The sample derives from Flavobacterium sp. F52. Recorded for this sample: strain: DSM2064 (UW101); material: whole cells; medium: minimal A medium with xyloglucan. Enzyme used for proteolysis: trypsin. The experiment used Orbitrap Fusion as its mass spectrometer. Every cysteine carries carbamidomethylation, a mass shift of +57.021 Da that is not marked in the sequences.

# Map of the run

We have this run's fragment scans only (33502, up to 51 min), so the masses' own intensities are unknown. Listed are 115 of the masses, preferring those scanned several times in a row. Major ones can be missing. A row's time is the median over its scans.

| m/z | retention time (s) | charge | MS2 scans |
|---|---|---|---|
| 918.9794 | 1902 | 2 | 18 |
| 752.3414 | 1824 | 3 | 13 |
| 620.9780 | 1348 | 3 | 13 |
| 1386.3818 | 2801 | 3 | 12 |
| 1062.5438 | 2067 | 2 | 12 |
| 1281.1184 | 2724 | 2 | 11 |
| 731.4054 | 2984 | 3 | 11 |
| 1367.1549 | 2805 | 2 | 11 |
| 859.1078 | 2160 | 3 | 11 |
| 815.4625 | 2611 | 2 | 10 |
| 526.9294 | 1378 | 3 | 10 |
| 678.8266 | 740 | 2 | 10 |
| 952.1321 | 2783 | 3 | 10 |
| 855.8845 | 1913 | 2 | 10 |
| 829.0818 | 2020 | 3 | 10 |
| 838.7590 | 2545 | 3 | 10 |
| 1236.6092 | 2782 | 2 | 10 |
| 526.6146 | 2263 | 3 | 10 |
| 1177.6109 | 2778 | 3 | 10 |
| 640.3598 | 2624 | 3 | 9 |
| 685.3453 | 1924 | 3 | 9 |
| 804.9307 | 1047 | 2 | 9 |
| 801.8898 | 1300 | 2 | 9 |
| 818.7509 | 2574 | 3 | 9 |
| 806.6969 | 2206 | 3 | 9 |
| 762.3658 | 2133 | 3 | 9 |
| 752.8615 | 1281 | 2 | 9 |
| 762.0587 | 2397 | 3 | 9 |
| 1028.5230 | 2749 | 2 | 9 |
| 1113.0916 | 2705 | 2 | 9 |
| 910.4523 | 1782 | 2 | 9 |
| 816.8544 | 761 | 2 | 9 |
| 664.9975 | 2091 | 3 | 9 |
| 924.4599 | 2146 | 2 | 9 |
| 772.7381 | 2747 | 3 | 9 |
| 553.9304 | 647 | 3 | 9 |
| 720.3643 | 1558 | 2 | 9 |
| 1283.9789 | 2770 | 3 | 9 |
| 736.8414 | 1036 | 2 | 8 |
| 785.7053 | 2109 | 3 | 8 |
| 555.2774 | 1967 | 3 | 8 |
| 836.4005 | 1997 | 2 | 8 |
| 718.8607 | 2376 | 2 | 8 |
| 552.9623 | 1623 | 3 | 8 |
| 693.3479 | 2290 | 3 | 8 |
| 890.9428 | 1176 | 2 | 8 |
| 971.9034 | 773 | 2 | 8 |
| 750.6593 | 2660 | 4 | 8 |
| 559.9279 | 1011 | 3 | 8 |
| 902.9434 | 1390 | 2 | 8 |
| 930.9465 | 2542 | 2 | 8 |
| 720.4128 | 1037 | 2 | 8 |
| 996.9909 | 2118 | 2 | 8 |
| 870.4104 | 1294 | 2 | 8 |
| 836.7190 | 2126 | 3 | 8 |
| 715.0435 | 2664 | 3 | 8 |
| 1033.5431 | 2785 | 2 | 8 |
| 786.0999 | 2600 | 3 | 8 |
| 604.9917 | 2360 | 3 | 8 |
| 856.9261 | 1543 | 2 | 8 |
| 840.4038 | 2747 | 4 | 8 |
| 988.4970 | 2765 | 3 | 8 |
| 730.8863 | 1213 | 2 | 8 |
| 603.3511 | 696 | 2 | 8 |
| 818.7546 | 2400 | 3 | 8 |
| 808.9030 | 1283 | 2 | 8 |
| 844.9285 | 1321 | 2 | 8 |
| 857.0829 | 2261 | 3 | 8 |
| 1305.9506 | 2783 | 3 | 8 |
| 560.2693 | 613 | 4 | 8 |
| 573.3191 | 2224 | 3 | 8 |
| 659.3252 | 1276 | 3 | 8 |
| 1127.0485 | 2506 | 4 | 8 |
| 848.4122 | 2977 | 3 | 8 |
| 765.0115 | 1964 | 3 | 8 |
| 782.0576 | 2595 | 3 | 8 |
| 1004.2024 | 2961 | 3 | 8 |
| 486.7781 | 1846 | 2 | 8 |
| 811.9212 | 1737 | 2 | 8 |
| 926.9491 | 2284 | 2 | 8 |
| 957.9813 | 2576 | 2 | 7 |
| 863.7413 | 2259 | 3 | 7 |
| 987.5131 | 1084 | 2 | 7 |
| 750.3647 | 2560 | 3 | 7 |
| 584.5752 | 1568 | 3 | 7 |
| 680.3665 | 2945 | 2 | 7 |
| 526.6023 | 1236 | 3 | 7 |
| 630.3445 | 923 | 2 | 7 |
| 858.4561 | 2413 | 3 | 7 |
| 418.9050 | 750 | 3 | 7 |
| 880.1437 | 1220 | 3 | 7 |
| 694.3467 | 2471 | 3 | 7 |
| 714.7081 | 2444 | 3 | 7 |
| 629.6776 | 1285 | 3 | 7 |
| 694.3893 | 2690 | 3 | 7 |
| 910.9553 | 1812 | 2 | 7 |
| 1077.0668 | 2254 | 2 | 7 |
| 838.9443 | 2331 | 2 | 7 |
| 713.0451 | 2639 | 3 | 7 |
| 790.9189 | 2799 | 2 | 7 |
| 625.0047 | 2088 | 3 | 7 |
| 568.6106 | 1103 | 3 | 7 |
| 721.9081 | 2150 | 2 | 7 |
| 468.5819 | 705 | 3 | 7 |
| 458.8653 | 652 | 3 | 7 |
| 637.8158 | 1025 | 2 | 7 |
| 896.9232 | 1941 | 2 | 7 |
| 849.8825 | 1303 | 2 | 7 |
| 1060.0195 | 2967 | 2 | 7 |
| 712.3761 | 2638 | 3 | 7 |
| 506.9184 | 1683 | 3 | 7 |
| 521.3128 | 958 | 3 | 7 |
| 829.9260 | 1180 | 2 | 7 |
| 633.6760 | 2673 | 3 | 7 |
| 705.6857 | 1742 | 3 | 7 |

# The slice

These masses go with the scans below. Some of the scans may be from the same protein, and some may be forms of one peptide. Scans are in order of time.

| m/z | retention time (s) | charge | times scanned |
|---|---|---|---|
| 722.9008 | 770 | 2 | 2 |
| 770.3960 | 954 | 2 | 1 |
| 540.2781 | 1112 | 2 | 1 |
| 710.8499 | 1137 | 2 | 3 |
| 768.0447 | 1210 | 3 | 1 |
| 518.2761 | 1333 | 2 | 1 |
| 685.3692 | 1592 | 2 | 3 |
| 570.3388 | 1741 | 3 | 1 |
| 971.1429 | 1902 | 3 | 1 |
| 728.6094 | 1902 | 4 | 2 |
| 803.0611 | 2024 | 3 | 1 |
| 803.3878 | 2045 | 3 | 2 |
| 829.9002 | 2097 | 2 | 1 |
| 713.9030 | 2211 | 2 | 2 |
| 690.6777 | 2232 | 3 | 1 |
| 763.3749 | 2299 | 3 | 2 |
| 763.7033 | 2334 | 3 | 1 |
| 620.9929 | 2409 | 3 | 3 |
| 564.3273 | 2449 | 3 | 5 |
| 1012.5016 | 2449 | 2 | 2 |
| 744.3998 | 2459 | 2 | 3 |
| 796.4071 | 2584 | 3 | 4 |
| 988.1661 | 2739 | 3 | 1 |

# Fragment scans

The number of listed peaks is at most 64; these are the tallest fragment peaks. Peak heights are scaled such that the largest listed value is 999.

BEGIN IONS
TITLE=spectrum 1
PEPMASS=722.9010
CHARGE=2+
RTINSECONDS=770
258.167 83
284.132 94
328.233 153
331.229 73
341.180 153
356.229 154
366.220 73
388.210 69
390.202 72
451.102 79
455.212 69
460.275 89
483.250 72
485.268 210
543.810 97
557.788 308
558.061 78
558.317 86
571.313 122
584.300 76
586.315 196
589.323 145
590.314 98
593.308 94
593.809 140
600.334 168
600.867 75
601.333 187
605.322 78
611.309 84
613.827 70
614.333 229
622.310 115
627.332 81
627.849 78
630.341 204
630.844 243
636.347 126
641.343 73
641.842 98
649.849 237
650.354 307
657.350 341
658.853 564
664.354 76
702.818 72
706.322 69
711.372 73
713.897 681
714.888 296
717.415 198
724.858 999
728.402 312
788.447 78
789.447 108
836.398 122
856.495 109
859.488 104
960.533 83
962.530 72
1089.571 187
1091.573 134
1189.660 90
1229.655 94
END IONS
Ions assigned: 331.229: y3 | 460.275: y4 | 589.323: y5 | 717.415: y6 | 788.447: y7 | 859.488: y8 | 960.533: y9 | 1089.571: y10 | 630.341: y12^2 | 658.853: y13^2 | 356.229: b4 | 485.268: b5 | 586.315: b6 | 657.350: b7 | 728.402: b8 | 856.495: b9 | 557.788: b11^2 | 614.333: b12^2 | 649.849: b13^2 | 571.313: y5-H2O | 650.354: y13-NH3^2 | 711.372: b8-NH3 | 605.322: b12-H2O^2 | 641.343: b13-NH3^2 | 328.233: a4 | 713.897: precursor-H2O^2 | 630.844: y12^2 M+1 | 641.842: b13-NH3^2 M+1
Candidate peptides:
1) KGAVETAAKEEIAK (0.99)

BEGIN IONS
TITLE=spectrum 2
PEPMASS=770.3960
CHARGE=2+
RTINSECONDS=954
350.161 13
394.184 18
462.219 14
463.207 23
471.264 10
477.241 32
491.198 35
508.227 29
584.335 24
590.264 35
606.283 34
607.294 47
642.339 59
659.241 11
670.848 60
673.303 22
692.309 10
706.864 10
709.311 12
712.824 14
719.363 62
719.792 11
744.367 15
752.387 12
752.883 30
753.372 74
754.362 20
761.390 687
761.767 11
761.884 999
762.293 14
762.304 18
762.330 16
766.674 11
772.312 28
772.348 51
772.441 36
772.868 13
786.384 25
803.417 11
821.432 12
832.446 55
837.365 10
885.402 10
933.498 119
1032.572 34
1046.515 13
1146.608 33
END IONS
Ions assigned: 477.241: y4 | 606.283: y5 | 719.363: y6 | 832.446: y7 | 933.498: y8 | 1032.572: y9 | 1146.608: y10 | 642.339: y11^2 | 670.848: y12^2 | 394.184: b4 | 508.227: b5 | 607.294: b6 | 821.432: b8 | 491.198: b5-NH3 | 590.264: b6-NH3 | 803.417: b8-H2O | 1046.515: b10-NH3 | 761.390: precursor-H2O^2 | 761.884: precursor-NH3^2
Candidate peptides:
1) QAGHNVTIIESNTR (0.99)

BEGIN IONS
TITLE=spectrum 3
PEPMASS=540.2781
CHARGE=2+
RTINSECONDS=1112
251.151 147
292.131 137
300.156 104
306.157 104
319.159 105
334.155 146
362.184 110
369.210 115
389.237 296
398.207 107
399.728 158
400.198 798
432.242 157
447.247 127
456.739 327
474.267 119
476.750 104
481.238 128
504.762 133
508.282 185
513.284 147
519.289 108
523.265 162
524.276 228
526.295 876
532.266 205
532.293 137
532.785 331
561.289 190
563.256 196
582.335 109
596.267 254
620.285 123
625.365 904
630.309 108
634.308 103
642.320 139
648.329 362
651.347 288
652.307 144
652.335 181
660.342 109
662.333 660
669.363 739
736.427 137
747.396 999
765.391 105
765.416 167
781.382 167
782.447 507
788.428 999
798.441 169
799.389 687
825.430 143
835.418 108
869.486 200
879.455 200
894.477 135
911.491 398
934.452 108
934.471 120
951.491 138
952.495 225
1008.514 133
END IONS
Ions assigned: 389.237: y3 | 526.295: y4 | 625.365: y5 | 788.428: y6 | 951.491: y7 | 1008.514: y8 | 504.762: y8^2 | 292.131: b3 | 508.282: y4-H2O | 934.471: y7-NH3 | 400.198: YVH internal | 513.284: YVHI internal | 563.256: YYVH internal
Candidate peptides:
1) AGYYVHIEK (0.99)

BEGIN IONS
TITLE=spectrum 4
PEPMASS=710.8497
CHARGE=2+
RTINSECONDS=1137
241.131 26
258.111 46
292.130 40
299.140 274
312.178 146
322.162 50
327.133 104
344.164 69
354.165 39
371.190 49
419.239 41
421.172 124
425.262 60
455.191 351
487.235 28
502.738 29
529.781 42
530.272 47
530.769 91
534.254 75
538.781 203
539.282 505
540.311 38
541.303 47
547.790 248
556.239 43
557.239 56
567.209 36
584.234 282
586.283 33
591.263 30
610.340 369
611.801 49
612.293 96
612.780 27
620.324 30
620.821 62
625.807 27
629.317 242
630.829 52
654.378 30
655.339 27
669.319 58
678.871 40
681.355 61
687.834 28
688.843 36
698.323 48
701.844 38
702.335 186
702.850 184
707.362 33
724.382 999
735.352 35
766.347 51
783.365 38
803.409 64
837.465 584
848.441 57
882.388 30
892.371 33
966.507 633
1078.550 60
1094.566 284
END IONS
Ions assigned: 312.178: y2 | 425.262: y3 | 610.340: y5 | 724.382: y6 | 837.465: y7 | 419.239: y7^2 | 966.507: y8 | 1094.566: y9 | 547.790: y9^2 | 629.317: y10^2 | 327.133: b2 | 455.191: b3 | 584.234: b4 | 882.388: b7 | 707.362: y6-NH3 | 538.781: y9-H2O^2 | 567.209: b4-NH3 | 299.140: a2 | 556.239: a4 | 701.844: precursor-H2O^2 | 702.335: precursor-NH3^2 | 292.130: YQ internal | 371.190: QEI internal | 421.172: YQE internal | 534.254: YQEI internal
Candidate peptides:
1) YYQEINANIHR (0.99)

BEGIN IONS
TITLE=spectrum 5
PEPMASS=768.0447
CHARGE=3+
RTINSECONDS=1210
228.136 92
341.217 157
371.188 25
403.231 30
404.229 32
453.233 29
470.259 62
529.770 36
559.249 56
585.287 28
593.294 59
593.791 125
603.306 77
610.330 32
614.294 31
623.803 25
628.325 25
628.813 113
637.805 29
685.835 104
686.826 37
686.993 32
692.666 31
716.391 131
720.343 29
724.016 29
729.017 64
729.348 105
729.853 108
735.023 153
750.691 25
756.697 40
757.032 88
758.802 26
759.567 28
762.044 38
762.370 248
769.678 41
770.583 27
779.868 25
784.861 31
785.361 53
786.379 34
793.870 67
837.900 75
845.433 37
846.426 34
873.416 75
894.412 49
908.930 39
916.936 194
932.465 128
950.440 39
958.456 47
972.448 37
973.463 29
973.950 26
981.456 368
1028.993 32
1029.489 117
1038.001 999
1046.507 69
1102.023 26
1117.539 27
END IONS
Ions assigned: 403.231: y4 | 603.306: y6 | 716.391: y7 | 845.433: y8 | 932.465: y9 | 1046.507: y10 | 1117.539: y11 | 837.900: y16^2 | 873.416: y17^2 | 916.936: y18^2 | 981.456: y19^2 | 1038.001: y20^2 | 1102.023: y21^2 | 735.023: y21^3 | 228.136: b2 | 341.217: b3 | 470.259: b4 | 628.325: b6 | 593.294: b11^2 | 628.813: b12^2 | 685.835: b13^2 | 729.348: b14^2 | 793.870: b15^2 | 1029.489: y10-NH3 | 614.294: y12-H2O^2 | 972.448: y19-H2O^2 | 1028.993: y20-H2O^2 | 453.233: b4-NH3 | 720.343: b14-H2O^2 | 784.861: b15-H2O^2 | 785.361: b15-NH3^2 | 762.044: precursor-H2O^3 | 762.370: precursor-NH3^3 | 371.188: QLE internal | 729.853: b14^2 M+1
Candidate peptides:
1) VQLESASRN[+0.9840]AQANSEIAENAAK (0.75)
2) VQLESASRNAQ[+0.9840]ANSEIAENAAK (0.20)
Too few site-determining ions to place the modification firmly.

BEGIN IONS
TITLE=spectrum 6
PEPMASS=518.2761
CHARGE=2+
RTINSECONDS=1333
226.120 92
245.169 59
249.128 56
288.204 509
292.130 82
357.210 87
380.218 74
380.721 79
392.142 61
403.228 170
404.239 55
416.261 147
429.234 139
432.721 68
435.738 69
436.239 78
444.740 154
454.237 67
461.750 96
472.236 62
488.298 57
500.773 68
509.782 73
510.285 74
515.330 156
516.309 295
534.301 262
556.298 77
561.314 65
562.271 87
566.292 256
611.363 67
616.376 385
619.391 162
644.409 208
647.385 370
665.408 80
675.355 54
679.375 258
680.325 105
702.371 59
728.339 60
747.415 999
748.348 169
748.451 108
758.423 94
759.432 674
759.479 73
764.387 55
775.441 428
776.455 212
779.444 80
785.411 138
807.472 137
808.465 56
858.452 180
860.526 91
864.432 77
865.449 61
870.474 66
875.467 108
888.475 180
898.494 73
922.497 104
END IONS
Ions assigned: 288.204: y2 | 403.228: y3 | 516.309: y4 | 644.409: y5 | 759.432: y6 | 380.218: y6^2 | 888.475: y7 | 444.740: y7^2 | 392.142: b3 | 748.348: b6 | 435.738: y7-H2O^2 | 357.210: DKL internal | 472.236: DKLD internal
Candidate peptides:
1) FEDKLDLR (0.99)
Protein: Macrolide export ATP-binding/permease protein MacB (macB_2, A0AAC9CXV5, Flavobacterium anhuiense)

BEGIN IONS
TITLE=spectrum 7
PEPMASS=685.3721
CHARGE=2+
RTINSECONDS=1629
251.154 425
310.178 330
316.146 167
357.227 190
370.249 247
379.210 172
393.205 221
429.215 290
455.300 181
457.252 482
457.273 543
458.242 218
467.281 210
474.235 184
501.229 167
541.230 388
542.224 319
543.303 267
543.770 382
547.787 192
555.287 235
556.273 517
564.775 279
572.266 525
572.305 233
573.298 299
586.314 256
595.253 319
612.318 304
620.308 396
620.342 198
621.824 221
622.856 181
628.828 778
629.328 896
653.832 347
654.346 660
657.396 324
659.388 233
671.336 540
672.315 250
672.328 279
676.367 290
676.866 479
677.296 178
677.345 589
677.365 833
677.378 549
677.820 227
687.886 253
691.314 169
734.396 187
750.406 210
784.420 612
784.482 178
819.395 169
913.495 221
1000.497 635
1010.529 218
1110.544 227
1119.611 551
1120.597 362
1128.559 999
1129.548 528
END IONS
Ions assigned: 310.178: y2 | 457.252: y3 | 572.266: y4 | 671.336: y5 | 784.420: y6 | 1000.497: y8 | 1128.559: y9 | 564.775: y9^2 | 628.828: y10^2 | 370.249: b3 | 457.273: b4 | 586.314: b5 | 913.495: b8 | 612.318: b10^2 | 1110.544: y9-H2O | 556.273: y9-NH3^2 | 620.308: y10-NH3^2 | 676.367: precursor-H2O^2 | 676.866: precursor-NH3^2 | 629.328: y10^2 M+1
Candidate peptides:
1) IKQSEIVDFYK (0.99)

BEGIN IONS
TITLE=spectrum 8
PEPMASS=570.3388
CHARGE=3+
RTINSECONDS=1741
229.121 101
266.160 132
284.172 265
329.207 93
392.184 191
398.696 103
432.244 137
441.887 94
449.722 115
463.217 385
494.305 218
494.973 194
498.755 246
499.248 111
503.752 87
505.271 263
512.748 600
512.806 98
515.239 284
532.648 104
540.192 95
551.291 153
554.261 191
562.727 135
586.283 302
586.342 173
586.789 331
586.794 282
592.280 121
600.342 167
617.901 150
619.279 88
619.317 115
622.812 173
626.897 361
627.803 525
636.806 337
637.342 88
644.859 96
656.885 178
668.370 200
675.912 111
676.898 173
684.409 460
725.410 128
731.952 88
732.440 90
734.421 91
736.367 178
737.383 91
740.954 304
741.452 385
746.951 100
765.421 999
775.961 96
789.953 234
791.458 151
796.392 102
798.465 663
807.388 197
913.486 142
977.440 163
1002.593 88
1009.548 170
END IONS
Ions assigned: 284.172: y2 | 329.207: y5^2 | 626.897: y10^2 | 684.409: y11^2 | 740.954: y12^2 | 494.305: y12^3 | 798.465: y13^2 | 532.648: y13^3 | 229.121: b2 | 600.342: b10^2 | 656.885: b11^2 | 266.160: y2-H2O | 731.952: y12-H2O^2 | 732.440: y12-NH3^2 | 789.953: y13-NH3^2 | 741.452: y12^2 M+1
Candidate peptides:
1) IDIDKRPTIFIIHK (0.99)
Further peaks fit a co-eluting peptide: AAHHHIEEVFTPFPVHGLDK/4 at m/z 571.04, with 432.244: y4 | 554.261: b5 | 668.370: y6 | 765.421: y7 | 1009.548: y9

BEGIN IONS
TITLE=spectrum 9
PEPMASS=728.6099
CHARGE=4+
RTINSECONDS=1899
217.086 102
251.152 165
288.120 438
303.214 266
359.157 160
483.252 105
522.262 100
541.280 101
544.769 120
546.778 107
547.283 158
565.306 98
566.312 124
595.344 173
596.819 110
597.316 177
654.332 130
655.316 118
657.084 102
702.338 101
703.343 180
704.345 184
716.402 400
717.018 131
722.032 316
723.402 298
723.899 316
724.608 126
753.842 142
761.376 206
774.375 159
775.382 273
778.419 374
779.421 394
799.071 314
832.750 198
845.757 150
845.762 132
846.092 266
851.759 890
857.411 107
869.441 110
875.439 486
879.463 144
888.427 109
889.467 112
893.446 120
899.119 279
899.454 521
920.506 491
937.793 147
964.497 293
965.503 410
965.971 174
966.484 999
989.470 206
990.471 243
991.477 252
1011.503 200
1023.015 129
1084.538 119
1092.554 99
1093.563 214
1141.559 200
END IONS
Ions assigned: 595.344: y5 | 920.506: y8 | 723.402: y13^2 | 1084.538: y19^2 | 1141.559: y20^2 | 761.376: y20^3 | 799.071: y21^3 | 832.750: y22^3 | 851.759: y23^3 | 875.439: y24^3 | 899.119: y25^3 | 288.120: b3 | 359.157: b4 | 723.899: y13^2 M+1 | 899.454: y25^3 M+1
Candidate peptides:
1) TDAAGTINFDEHGHPSNVKPLDFSITK (0.90)
Further peaks fit a co-eluting peptide: HLTSTYATNVQWNVFDKR/3 at m/z 727.36, with 251.152: b2 | 303.214: y2 | 565.306: y4 | 703.343: b6 | 774.375: b7 | 778.419: y6 | 964.497: y7 | 989.470: b9 | 1092.554: y8

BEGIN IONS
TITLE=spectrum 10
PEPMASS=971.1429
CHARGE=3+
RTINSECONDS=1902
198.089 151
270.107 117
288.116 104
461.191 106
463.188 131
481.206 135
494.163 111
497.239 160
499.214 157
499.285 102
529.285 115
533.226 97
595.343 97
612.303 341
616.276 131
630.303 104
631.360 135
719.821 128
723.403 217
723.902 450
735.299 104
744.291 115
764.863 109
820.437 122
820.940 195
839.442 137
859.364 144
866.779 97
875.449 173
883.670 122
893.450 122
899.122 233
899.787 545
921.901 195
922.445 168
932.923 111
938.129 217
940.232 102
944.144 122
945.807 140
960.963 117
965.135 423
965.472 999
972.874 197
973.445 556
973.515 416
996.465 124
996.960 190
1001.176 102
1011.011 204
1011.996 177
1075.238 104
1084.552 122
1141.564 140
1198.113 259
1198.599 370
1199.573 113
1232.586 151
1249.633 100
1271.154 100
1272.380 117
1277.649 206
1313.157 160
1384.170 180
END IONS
Same neutral mass as scan 9, in a different charge state and at about the same time. The peaks in common include scan 9's b3, y5, y13^2, y19^2, y20^2 and y25^3.
Ions assigned: 595.343: y5 | 631.360: y11^2 | 723.403: y13^2 | 820.437: y15^2 | 1011.011: y18^2 | 1084.552: y19^2 | 1141.564: y20^2 | 1198.113: y21^2 | 899.122: y25^3 | 288.116: b3 | 630.303: b7 | 996.465: b19^2 | 1232.586: b23^2 | 270.107: b3-H2O | 499.214: b6-H2O | 612.303: b7-H2O | 965.135: precursor-H2O^3 | 965.472: precursor-NH3^3 | 461.191: EHGH internal | 820.940: y15^2 M+1 | 996.960: b19^2 M+1
Candidate peptides:
1) TDAAGTINFDEHGHPSNVKPLDFSITK (0.90)

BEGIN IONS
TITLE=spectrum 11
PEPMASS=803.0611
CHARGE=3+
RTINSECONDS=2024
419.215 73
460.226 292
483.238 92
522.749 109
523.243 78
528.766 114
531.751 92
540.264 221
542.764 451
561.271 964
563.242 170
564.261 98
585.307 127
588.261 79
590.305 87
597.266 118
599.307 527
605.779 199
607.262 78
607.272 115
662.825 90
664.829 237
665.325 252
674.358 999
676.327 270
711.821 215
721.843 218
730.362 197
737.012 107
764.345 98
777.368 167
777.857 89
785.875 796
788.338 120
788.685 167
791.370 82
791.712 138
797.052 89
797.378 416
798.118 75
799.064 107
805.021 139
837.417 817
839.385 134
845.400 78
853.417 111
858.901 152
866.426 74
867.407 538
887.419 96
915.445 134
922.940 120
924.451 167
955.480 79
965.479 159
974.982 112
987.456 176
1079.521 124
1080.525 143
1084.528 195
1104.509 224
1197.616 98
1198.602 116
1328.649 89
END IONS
Ions assigned: 460.226: y4 | 561.271: y5 | 674.358: y6 | 837.417: y7 | 419.215: y7^2 | 965.479: y8 | 483.238: y8^2 | 1079.521: y9 | 540.264: y9^2 | 605.779: y10^2 | 955.480: b8 | 1084.528: b9 | 542.764: b9^2 | 1197.616: b10 | 599.307: b10^2 | 1328.649: b11 | 664.829: b11^2 | 721.843: b12^2 | 785.875: b13^2 | 867.407: b14^2 | 531.751: y9-NH3^2 | 597.266: y10-NH3^2 | 590.305: b10-H2O^2 | 777.368: b13-NH3^2 | 858.901: b14-NH3^2 | 915.445: b15-NH3^2 | 797.052: precursor-H2O^3 | 797.378: precursor-NH3^3 | 665.325: b11^2 M+1 | 1080.525: y9 M+1
Candidate peptides:
1) IVLRDENDELMNQYLTNNGR (0.90)

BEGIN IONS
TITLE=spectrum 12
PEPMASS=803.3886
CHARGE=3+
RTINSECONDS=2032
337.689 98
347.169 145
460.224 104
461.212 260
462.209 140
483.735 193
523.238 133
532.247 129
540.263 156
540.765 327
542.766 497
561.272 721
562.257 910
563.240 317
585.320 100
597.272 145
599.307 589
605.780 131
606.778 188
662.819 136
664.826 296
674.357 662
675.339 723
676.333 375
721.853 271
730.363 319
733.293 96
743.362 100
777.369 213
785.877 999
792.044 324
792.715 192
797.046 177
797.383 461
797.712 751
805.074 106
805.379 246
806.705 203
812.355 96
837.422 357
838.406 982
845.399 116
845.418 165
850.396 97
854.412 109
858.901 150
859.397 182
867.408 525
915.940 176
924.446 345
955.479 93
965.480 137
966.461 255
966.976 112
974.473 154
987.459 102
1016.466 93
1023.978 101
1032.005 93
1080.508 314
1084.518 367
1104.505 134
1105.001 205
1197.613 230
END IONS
Relative to scan 11, this peptide measures about 0.98 Da heavier. Recurring here: scan 11's b9, b9^2, b10, b10^2, b11^2, b12^2, b13^2 and b14^2. Shifted by that mass: scan 11's y4 to 461.212, y5 to 562.257, y6 to 675.339, y7 to 838.406, y8 to 966.461.
Ions assigned: 347.169: y3 | 461.212: y4 | 562.257: y5 | 675.339: y6 | 838.406: y7 | 966.461: y8 | 483.735: y8^2 | 1080.508: y9 | 540.765: y9^2 | 662.819: y11^2 | 955.479: b8 | 1084.518: b9 | 542.766: b9^2 | 1197.613: b10 | 599.307: b10^2 | 664.826: b11^2 | 721.853: b12^2 | 785.877: b13^2 | 867.408: b14^2 | 974.473: b16^2 | 532.247: y9-NH3^2 | 597.272: y10-H2O^2 | 777.369: b13-NH3^2 | 858.901: b14-NH3^2 | 965.480: b16-H2O^2 | 797.383: precursor-H2O^3 | 797.712: precursor-NH3^3 | 859.397: b14-NH3^2 M+1
Candidate peptides:
1) IVLRDENDELMNQYLTNN[+0.9840]GR (0.95)

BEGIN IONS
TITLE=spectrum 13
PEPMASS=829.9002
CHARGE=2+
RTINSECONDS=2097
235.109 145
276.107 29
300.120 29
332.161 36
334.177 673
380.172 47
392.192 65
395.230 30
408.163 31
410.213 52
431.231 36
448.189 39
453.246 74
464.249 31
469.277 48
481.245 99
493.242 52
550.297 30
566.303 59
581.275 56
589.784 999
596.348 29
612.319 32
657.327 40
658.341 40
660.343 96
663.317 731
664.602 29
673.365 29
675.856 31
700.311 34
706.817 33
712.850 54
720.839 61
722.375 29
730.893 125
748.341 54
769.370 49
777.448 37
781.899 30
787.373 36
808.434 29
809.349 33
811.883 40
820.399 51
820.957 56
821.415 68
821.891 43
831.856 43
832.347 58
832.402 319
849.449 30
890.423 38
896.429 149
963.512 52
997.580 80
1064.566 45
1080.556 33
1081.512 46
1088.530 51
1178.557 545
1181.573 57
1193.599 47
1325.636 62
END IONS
Ions assigned: 392.192: y4 | 493.242: y5 | 896.429: y9 | 1081.512: y11 | 1178.557: y12 | 589.784: y12^2 | 1325.636: y13 | 663.317: y13^2 | 712.850: y14^2 | 235.109: b2 | 334.177: b3 | 481.245: b4 | 820.399: b8 | 581.275: y12-NH3^2 | 453.246: a4
Candidate peptides:
1) AYVFPGQGAQFTGMGK (0.99)
Protein: Malonyl CoA-acyl carrier protein transacylase (SAMN02927916_0158, A0ABY0M543, Flavobacterium anhuiense)

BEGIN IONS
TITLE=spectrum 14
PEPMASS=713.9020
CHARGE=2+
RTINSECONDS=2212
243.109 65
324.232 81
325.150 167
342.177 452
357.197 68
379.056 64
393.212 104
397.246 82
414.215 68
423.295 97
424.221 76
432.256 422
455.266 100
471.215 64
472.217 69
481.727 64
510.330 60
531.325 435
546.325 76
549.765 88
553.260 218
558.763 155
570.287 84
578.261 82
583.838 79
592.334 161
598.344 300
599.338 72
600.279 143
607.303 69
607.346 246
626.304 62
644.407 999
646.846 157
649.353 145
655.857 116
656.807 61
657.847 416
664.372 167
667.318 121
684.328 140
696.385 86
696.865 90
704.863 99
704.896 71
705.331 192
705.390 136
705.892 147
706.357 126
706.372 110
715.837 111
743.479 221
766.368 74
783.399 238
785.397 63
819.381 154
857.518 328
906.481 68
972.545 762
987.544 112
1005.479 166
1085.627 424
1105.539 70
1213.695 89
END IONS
Ions assigned: 432.256: y4 | 531.325: y5 | 644.407: y6 | 743.479: y7 | 857.518: y8 | 972.545: y9 | 1085.627: y10 | 1213.695: y11 | 607.346: y11^2 | 664.372: y12^2 | 342.177: b3 | 455.266: b4 | 570.287: b5 | 684.328: b6 | 783.399: b7 | 598.344: y11-H2O^2 | 655.857: y12-NH3^2 | 325.150: b3-NH3 | 553.260: b5-NH3 | 766.368: b7-NH3 | 704.896: precursor-H2O^2 | 705.390: precursor-NH3^2 | 243.109: NQ internal | 471.215: NQLD internal | 705.892: precursor-NH3^2 M+1
Candidate peptides:
1) VNQLDNVLVSAVR (0.99)

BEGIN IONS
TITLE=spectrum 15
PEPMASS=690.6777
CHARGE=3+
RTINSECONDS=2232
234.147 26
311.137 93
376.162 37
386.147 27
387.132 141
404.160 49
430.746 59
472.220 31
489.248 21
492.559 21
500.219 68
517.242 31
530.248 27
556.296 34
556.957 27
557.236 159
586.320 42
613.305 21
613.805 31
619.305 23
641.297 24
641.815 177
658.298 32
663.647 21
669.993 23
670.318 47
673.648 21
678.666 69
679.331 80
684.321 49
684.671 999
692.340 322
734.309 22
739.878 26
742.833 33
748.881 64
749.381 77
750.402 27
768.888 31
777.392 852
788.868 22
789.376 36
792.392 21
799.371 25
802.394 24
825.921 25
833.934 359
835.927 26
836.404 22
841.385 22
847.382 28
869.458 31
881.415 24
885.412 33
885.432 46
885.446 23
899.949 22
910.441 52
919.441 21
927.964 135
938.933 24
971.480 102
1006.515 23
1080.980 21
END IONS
Ions assigned: 234.147: y2 | 430.746: y7^2 | 613.305: y10^2 | 641.815: y11^2 | 692.340: y12^2 | 748.881: y13^2 | 777.392: y14^2 | 833.934: y15^2 | 927.964: y17^2 | 971.480: y18^2 | 404.160: b4 | 517.242: b5 | 739.878: y13-H2O^2 | 386.147: b4-H2O | 387.132: b4-NH3 | 500.219: b5-NH3 | 557.236: b6-NH3 | 670.318: b7-NH3 | 788.868: b15-H2O^2 | 376.162: a4 | 489.248: a5 | 684.671: precursor-H2O^3 | 613.805: y10^2 M+1 | 749.381: y13^2 M+1 | 789.376: b15-H2O^2 M+1
Candidate peptides:
1) QSGMLGLTGYSDLRDIESK (0.99)

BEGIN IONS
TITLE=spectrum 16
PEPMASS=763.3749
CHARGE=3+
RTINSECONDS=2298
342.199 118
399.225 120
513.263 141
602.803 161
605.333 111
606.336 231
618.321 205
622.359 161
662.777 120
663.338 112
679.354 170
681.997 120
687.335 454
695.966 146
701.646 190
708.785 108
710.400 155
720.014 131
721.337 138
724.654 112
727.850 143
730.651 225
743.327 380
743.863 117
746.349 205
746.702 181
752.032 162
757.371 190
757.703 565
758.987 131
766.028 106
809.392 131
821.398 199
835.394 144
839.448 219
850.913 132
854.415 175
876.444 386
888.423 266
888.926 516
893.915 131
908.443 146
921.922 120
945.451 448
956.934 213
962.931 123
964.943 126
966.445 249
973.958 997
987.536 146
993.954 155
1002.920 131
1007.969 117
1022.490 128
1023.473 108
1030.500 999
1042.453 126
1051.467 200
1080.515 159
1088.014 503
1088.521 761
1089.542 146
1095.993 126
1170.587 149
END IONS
Ions assigned: 710.400: y6 | 839.448: y7 | 679.354: y11^2 | 743.863: y12^2 | 809.392: y13^2 | 888.423: y15^2 | 945.451: y16^2 | 973.958: y17^2 | 1030.500: y18^2 | 687.335: y18^3 | 1088.014: y19^2 | 342.199: b3 | 399.225: b4 | 513.263: b5 | 850.913: y14-H2O^2 | 964.943: y17-H2O^2 | 757.371: precursor-H2O^3 | 757.703: precursor-NH3^3 | 888.926: y15^2 M+1 | 1088.521: y19^2 M+1
Candidate peptides:
1) IDLGNGTMEDQKFELSSIYK (0.99)

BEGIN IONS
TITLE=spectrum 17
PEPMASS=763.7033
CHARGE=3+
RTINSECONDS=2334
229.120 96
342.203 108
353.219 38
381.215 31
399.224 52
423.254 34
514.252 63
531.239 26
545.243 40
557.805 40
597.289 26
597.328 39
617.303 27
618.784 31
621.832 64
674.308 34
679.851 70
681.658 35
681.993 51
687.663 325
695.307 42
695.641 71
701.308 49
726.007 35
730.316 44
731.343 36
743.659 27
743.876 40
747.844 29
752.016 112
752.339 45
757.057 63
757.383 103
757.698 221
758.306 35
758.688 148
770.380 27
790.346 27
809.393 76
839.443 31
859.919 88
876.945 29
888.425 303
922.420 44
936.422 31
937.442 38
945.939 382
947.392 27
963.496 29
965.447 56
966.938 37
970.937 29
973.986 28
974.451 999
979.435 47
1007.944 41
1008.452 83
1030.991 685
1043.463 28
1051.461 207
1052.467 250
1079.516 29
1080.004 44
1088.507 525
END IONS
Against scan 16, this peptide measures about 0.99 Da heavier. Recurring here: that scan's b3, b4, y7, y12^2, y13^2 and y15^2. Shifted by that mass, divided by the ion's charge: scan 16's b5 to 514.252, y16^2 to 945.939, y17^2 to 974.451, y18^2 to 1030.991, y18^3 to 687.663.
Ions assigned: 423.254: y3 | 597.328: y5 | 839.443: y7 | 557.805: y9^2 | 621.832: y10^2 | 743.876: y12^2 | 809.393: y13^2 | 859.919: y14^2 | 888.425: y15^2 | 945.939: y16^2 | 974.451: y17^2 | 1030.991: y18^2 | 687.663: y18^3 | 1088.507: y19^2 | 726.007: y19^3 | 229.120: b2 | 342.203: b3 | 399.224: b4 | 514.252: b5 | 790.346: b14^2 | 937.442: y16-NH3^2 | 965.447: y17-H2O^2 | 1079.516: y19-H2O^2 | 1080.004: y19-NH3^2 | 381.215: b4-H2O | 757.698: precursor-H2O^3
Candidate peptides:
1) IDLGN[+0.9840]GTMEDQKFELSSIYK (0.99)

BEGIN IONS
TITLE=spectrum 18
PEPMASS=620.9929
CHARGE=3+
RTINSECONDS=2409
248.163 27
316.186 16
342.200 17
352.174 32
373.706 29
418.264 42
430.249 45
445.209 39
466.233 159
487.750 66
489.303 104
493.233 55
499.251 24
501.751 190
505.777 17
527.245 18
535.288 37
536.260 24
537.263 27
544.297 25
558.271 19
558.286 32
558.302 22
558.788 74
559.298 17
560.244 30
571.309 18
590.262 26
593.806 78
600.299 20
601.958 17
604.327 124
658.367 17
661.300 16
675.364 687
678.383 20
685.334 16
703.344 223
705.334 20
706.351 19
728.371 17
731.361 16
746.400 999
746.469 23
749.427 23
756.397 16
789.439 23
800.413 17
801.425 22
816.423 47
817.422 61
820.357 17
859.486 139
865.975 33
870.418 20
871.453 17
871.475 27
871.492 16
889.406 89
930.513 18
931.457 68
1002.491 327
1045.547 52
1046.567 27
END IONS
Ions assigned: 248.163: y2 | 418.264: y4 | 489.303: y5 | 604.327: y6 | 675.364: y7 | 746.400: y8 | 373.706: y8^2 | 859.486: y9 | 430.249: y9^2 | 930.513: y10 | 1045.547: y11 | 590.262: b5 | 703.344: b6 | 352.174: b6^2 | 816.423: b7 | 931.457: b8 | 466.233: b8^2 | 1002.491: b9 | 501.751: b9^2 | 558.286: b10^2 | 593.806: b11^2 | 571.309: y12-NH3^2 | 685.334: b6-H2O | 493.233: b9-NH3^2 | 342.200: LID internal
Candidate peptides:
1) MNKSELIDAIAADAGITK (0.99)
Protein: DNA-binding protein HU-beta (hupB, A0A1G5JGU9, Flavobacterium anhuiense)

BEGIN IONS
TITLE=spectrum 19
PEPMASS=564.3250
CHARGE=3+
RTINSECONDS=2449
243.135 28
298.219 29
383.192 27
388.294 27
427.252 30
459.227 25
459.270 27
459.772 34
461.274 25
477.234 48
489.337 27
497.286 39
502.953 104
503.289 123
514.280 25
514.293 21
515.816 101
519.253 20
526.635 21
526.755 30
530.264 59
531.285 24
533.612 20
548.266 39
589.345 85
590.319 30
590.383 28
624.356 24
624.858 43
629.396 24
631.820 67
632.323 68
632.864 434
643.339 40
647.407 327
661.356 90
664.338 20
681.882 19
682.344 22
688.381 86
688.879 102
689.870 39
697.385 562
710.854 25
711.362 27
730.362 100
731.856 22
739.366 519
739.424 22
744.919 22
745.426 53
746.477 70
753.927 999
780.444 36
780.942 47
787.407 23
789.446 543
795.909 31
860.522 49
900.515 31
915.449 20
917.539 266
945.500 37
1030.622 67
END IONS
Ions assigned: 388.294: y3 | 489.337: y4 | 590.383: y5 | 647.407: y6 | 746.477: y7 | 860.522: y8 | 917.539: y9 | 459.270: y9^2 | 1030.622: y10 | 515.816: y10^2 | 589.345: y11^2 | 632.864: y12^2 | 697.385: y13^2 | 753.927: y14^2 | 502.953: y14^3 | 789.446: y15^2 | 526.635: y15^3 | 427.252: b4 | 514.293: b5 | 661.356: b6 | 945.500: b9 | 629.396: y6-H2O | 900.515: y9-NH3 | 624.356: y12-NH3^2 | 688.381: y13-H2O^2 | 688.879: y13-NH3^2 | 744.919: y14-H2O^2 | 745.426: y14-NH3^2 | 780.444: y15-H2O^2 | 780.942: y15-NH3^2 | 643.339: b6-H2O | 243.135: LE internal | 477.234: LESF internal | 503.289: y14^3 M+1
Candidate peptides:
1) LALESFLGNVGTTLKK (0.99)
Protein: DNA-binding protein HU-beta (hupB, A0A1G5JGU9, Flavobacterium anhuiense)

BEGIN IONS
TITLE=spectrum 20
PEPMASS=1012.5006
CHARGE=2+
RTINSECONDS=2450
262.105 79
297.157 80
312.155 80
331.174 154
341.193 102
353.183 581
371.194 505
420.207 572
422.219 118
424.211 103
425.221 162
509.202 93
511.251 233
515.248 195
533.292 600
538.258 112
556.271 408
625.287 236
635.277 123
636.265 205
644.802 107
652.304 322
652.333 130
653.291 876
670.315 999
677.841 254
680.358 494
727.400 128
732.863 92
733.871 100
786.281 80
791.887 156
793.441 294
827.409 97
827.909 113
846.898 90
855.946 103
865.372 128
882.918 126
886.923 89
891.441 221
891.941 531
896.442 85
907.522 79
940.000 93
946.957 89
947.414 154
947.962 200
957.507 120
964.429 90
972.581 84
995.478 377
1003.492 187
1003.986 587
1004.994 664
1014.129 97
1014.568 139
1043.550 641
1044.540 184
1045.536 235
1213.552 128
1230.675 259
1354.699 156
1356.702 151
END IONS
Ions assigned: 420.207: y4 | 533.292: y5 | 680.358: y6 | 793.441: y7 | 1043.550: y9 | 1354.699: y12 | 677.841: y12^2 | 791.887: y14^2 | 827.409: y15^2 | 891.441: y16^2 | 947.962: y17^2 | 371.194: b3 | 556.271: b5 | 670.315: b6 | 882.918: y16-NH3^2 | 353.183: b3-H2O | 424.211: b4-H2O | 538.258: b5-H2O | 652.304: b6-H2O | 653.291: b6-NH3 | 865.372: b8-NH3 | 964.429: b9-NH3 | 1213.552: b11-H2O | 1003.492: precursor-H2O^2 | 1003.986: precursor-NH3^2 | 312.155: PDV internal | 511.251: SYLF internal | 827.909: y15^2 M+1
Candidate peptides:
1) ELQANNPDVSYLFLSADK (0.65)
2) ELQANNPDVSYLFISADK (0.30)
These differ only by I and L, which have the same mass.
Protein: Alkyl hydroperoxide reductase/ Thiol specific antioxidant/ Mal allergen (NU08_4459, A0A444VSB7, Flavobacterium anhuiense)

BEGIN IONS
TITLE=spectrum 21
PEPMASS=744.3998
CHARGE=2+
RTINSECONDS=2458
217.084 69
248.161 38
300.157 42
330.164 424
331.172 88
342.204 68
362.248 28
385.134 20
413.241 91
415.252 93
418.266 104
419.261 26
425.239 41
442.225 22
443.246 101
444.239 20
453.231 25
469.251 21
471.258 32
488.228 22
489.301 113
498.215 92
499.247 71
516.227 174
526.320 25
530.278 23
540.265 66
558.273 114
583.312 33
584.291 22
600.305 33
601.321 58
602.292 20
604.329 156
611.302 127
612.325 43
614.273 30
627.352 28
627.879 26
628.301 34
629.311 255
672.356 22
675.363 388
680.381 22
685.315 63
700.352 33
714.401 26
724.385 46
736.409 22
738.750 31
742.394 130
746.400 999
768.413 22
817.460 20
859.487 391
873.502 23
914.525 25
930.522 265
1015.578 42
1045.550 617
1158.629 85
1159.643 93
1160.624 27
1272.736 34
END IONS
Relative to scan 18, this peptide measures about 373.17 Da lighter. Recurring here: that scan's y4, y5, y6, y7, y8, y9, y10 and y11. Shifted by that mass: that scan's b5 to 217.084 (b2 here), b6 to 330.164 (b3 here), b7 to 443.246 (b4 here), b8 to 558.273 (b5 here), b9 to 629.311 (b6 here).
Ions assigned: 248.161: y2 | 418.266: y4 | 489.301: y5 | 604.329: y6 | 675.363: y7 | 746.400: y8 | 859.487: y9 | 930.522: y10 | 1045.550: y11 | 1158.629: y12 | 217.084: b2 | 330.164: b3 | 443.246: b4 | 558.273: b5 | 629.311: b6 | 742.394: b7 | 627.352: y13-H2O^2 | 425.239: b4-H2O | 540.265: b5-H2O | 611.302: b6-H2O | 724.385: b7-H2O | 415.252: a4 | 530.278: a5 | 601.321: a6 | 714.401: a7 | 342.204: LID internal | 413.241: LIDA internal
Candidate peptides:
1) SELIDAIAADAGITK (0.99)
Protein: DNA-binding protein HU-beta (hupB, A0A1G5JGU9, Flavobacterium anhuiense)

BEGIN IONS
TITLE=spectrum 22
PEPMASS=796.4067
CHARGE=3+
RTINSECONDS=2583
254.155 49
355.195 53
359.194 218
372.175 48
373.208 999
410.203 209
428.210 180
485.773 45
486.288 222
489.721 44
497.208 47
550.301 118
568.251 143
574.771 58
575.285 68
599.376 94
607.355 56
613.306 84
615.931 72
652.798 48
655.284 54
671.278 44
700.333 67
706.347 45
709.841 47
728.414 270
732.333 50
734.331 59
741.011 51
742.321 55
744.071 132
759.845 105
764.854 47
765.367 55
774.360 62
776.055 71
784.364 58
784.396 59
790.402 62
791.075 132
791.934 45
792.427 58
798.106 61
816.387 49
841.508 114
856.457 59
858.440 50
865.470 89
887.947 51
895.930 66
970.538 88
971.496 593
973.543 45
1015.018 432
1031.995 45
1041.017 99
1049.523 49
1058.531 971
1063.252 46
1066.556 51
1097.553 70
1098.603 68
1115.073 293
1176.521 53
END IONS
Ions assigned: 373.208: y3 | 486.288: y4 | 599.376: y5 | 728.414: y6 | 841.508: y7 | 970.538: y8 | 485.773: y8^2 | 1098.603: y9 | 791.934: y13^2 | 865.470: y14^2 | 971.496: y16^2 | 1015.018: y17^2 | 1058.531: y18^2 | 1115.073: y19^2 | 359.194: b4 | 1176.521: b11 | 355.195: y3-H2O | 856.457: y14-H2O^2 | 1049.523: y18-H2O^2 | 254.155: b3-H2O | 428.210: b5-H2O | 700.333: b13-H2O^2 | 764.854: b14-H2O^2 | 790.402: precursor-H2O^3 | 372.175: ELE internal | 568.251: PDFHA internal
Candidate peptides:
1) GTLSSPDFHAYLQELELIPEK (0.99)

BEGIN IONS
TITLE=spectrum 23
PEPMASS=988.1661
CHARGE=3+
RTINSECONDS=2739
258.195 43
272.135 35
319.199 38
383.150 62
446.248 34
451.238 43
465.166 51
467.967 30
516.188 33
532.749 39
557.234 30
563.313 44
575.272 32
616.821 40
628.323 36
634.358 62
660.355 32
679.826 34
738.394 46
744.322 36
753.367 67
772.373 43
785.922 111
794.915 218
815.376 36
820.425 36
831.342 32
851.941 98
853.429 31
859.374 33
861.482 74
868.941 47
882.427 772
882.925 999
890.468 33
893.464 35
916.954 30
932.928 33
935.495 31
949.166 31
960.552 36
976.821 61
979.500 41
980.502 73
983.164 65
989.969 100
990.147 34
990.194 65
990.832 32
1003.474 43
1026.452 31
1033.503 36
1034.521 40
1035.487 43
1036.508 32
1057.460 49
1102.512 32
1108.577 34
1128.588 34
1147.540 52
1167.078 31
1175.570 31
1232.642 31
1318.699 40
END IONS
Ions assigned: 319.199: y3 | 563.313: y5 | 634.358: y6 | 861.482: y8 | 960.552: y9 | 794.915: y15^2 | 851.941: y16^2 | 1033.503: b10 | 1147.540: b11 | 785.922: y15-H2O^2
Candidate peptides:
1) GPMFLSDTAININPSSEDLVNIALMTAK (0.90)

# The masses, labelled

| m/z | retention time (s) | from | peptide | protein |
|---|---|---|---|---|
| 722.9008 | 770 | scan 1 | KGAVETAAKEEIAK | - |
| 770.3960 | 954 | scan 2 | QAGHNVTIIESNTR | - |
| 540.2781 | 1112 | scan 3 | AGYYVHIEK | - |
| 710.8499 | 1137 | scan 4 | YYQEINANIHR | - |
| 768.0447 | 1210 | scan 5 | VQLESASRN[+0.9840]AQANSEIAENAAK (site uncertain) | - |
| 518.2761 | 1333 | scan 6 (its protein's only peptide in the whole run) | FEDKLDLR | Macrolide export ATP-binding/permease protein MacB (A0AAC9CXV5) (rests on one peptide) |
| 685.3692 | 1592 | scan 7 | IKQSEIVDFYK | - |
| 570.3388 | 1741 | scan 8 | IDIDKRPTIFIIHK | - |
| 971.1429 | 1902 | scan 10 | TDAAGTINFDEHGHPSNVKPLDFSITK | - |
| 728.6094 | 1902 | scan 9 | TDAAGTINFDEHGHPSNVKPLDFSITK | - |
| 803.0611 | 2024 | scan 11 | IVLRDENDELMNQYLTNNGR | - |
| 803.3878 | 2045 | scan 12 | IVLRDENDELMNQYLTNN[+0.9840]GR | - |
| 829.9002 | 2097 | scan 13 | AYVFPGQGAQFTGMGK | Malonyl CoA-acyl carrier protein transacylase (A0ABY0M543) |
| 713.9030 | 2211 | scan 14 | VNQLDNVLVSAVR | - |
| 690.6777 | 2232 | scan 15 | QSGMLGLTGYSDLRDIESK | - |
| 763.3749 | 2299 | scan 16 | IDLGNGTMEDQKFELSSIYK | - |
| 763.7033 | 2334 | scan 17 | IDLGN[+0.9840]GTMEDQKFELSSIYK | - |
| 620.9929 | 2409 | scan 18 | MNKSELIDAIAADAGITK | hupB |
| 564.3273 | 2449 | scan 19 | LALESFLGNVGTTLKK | hupB |
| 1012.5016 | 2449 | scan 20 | ELQANNPDVSYLFLSADK (I or L uncertain) | Alkyl hydroperoxide reductase/ Thiol specific antioxidant/ Mal allergen (A0A444VSB7) |
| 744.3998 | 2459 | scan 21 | SELIDAIAADAGITK | hupB |
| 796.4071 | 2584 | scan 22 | GTLSSPDFHAYLQELELIPEK | - |
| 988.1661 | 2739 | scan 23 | GPMFLSDTAININPSSEDLVNIALMTAK | - |

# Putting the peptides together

- Scans 18, 19 and 21: 3 peptides of DNA-binding protein HU-beta (hupB, A0A1G5JGU9, Flavobacterium anhuiense). These scans cover residues 1-18 and 23-38 of its 90 residues.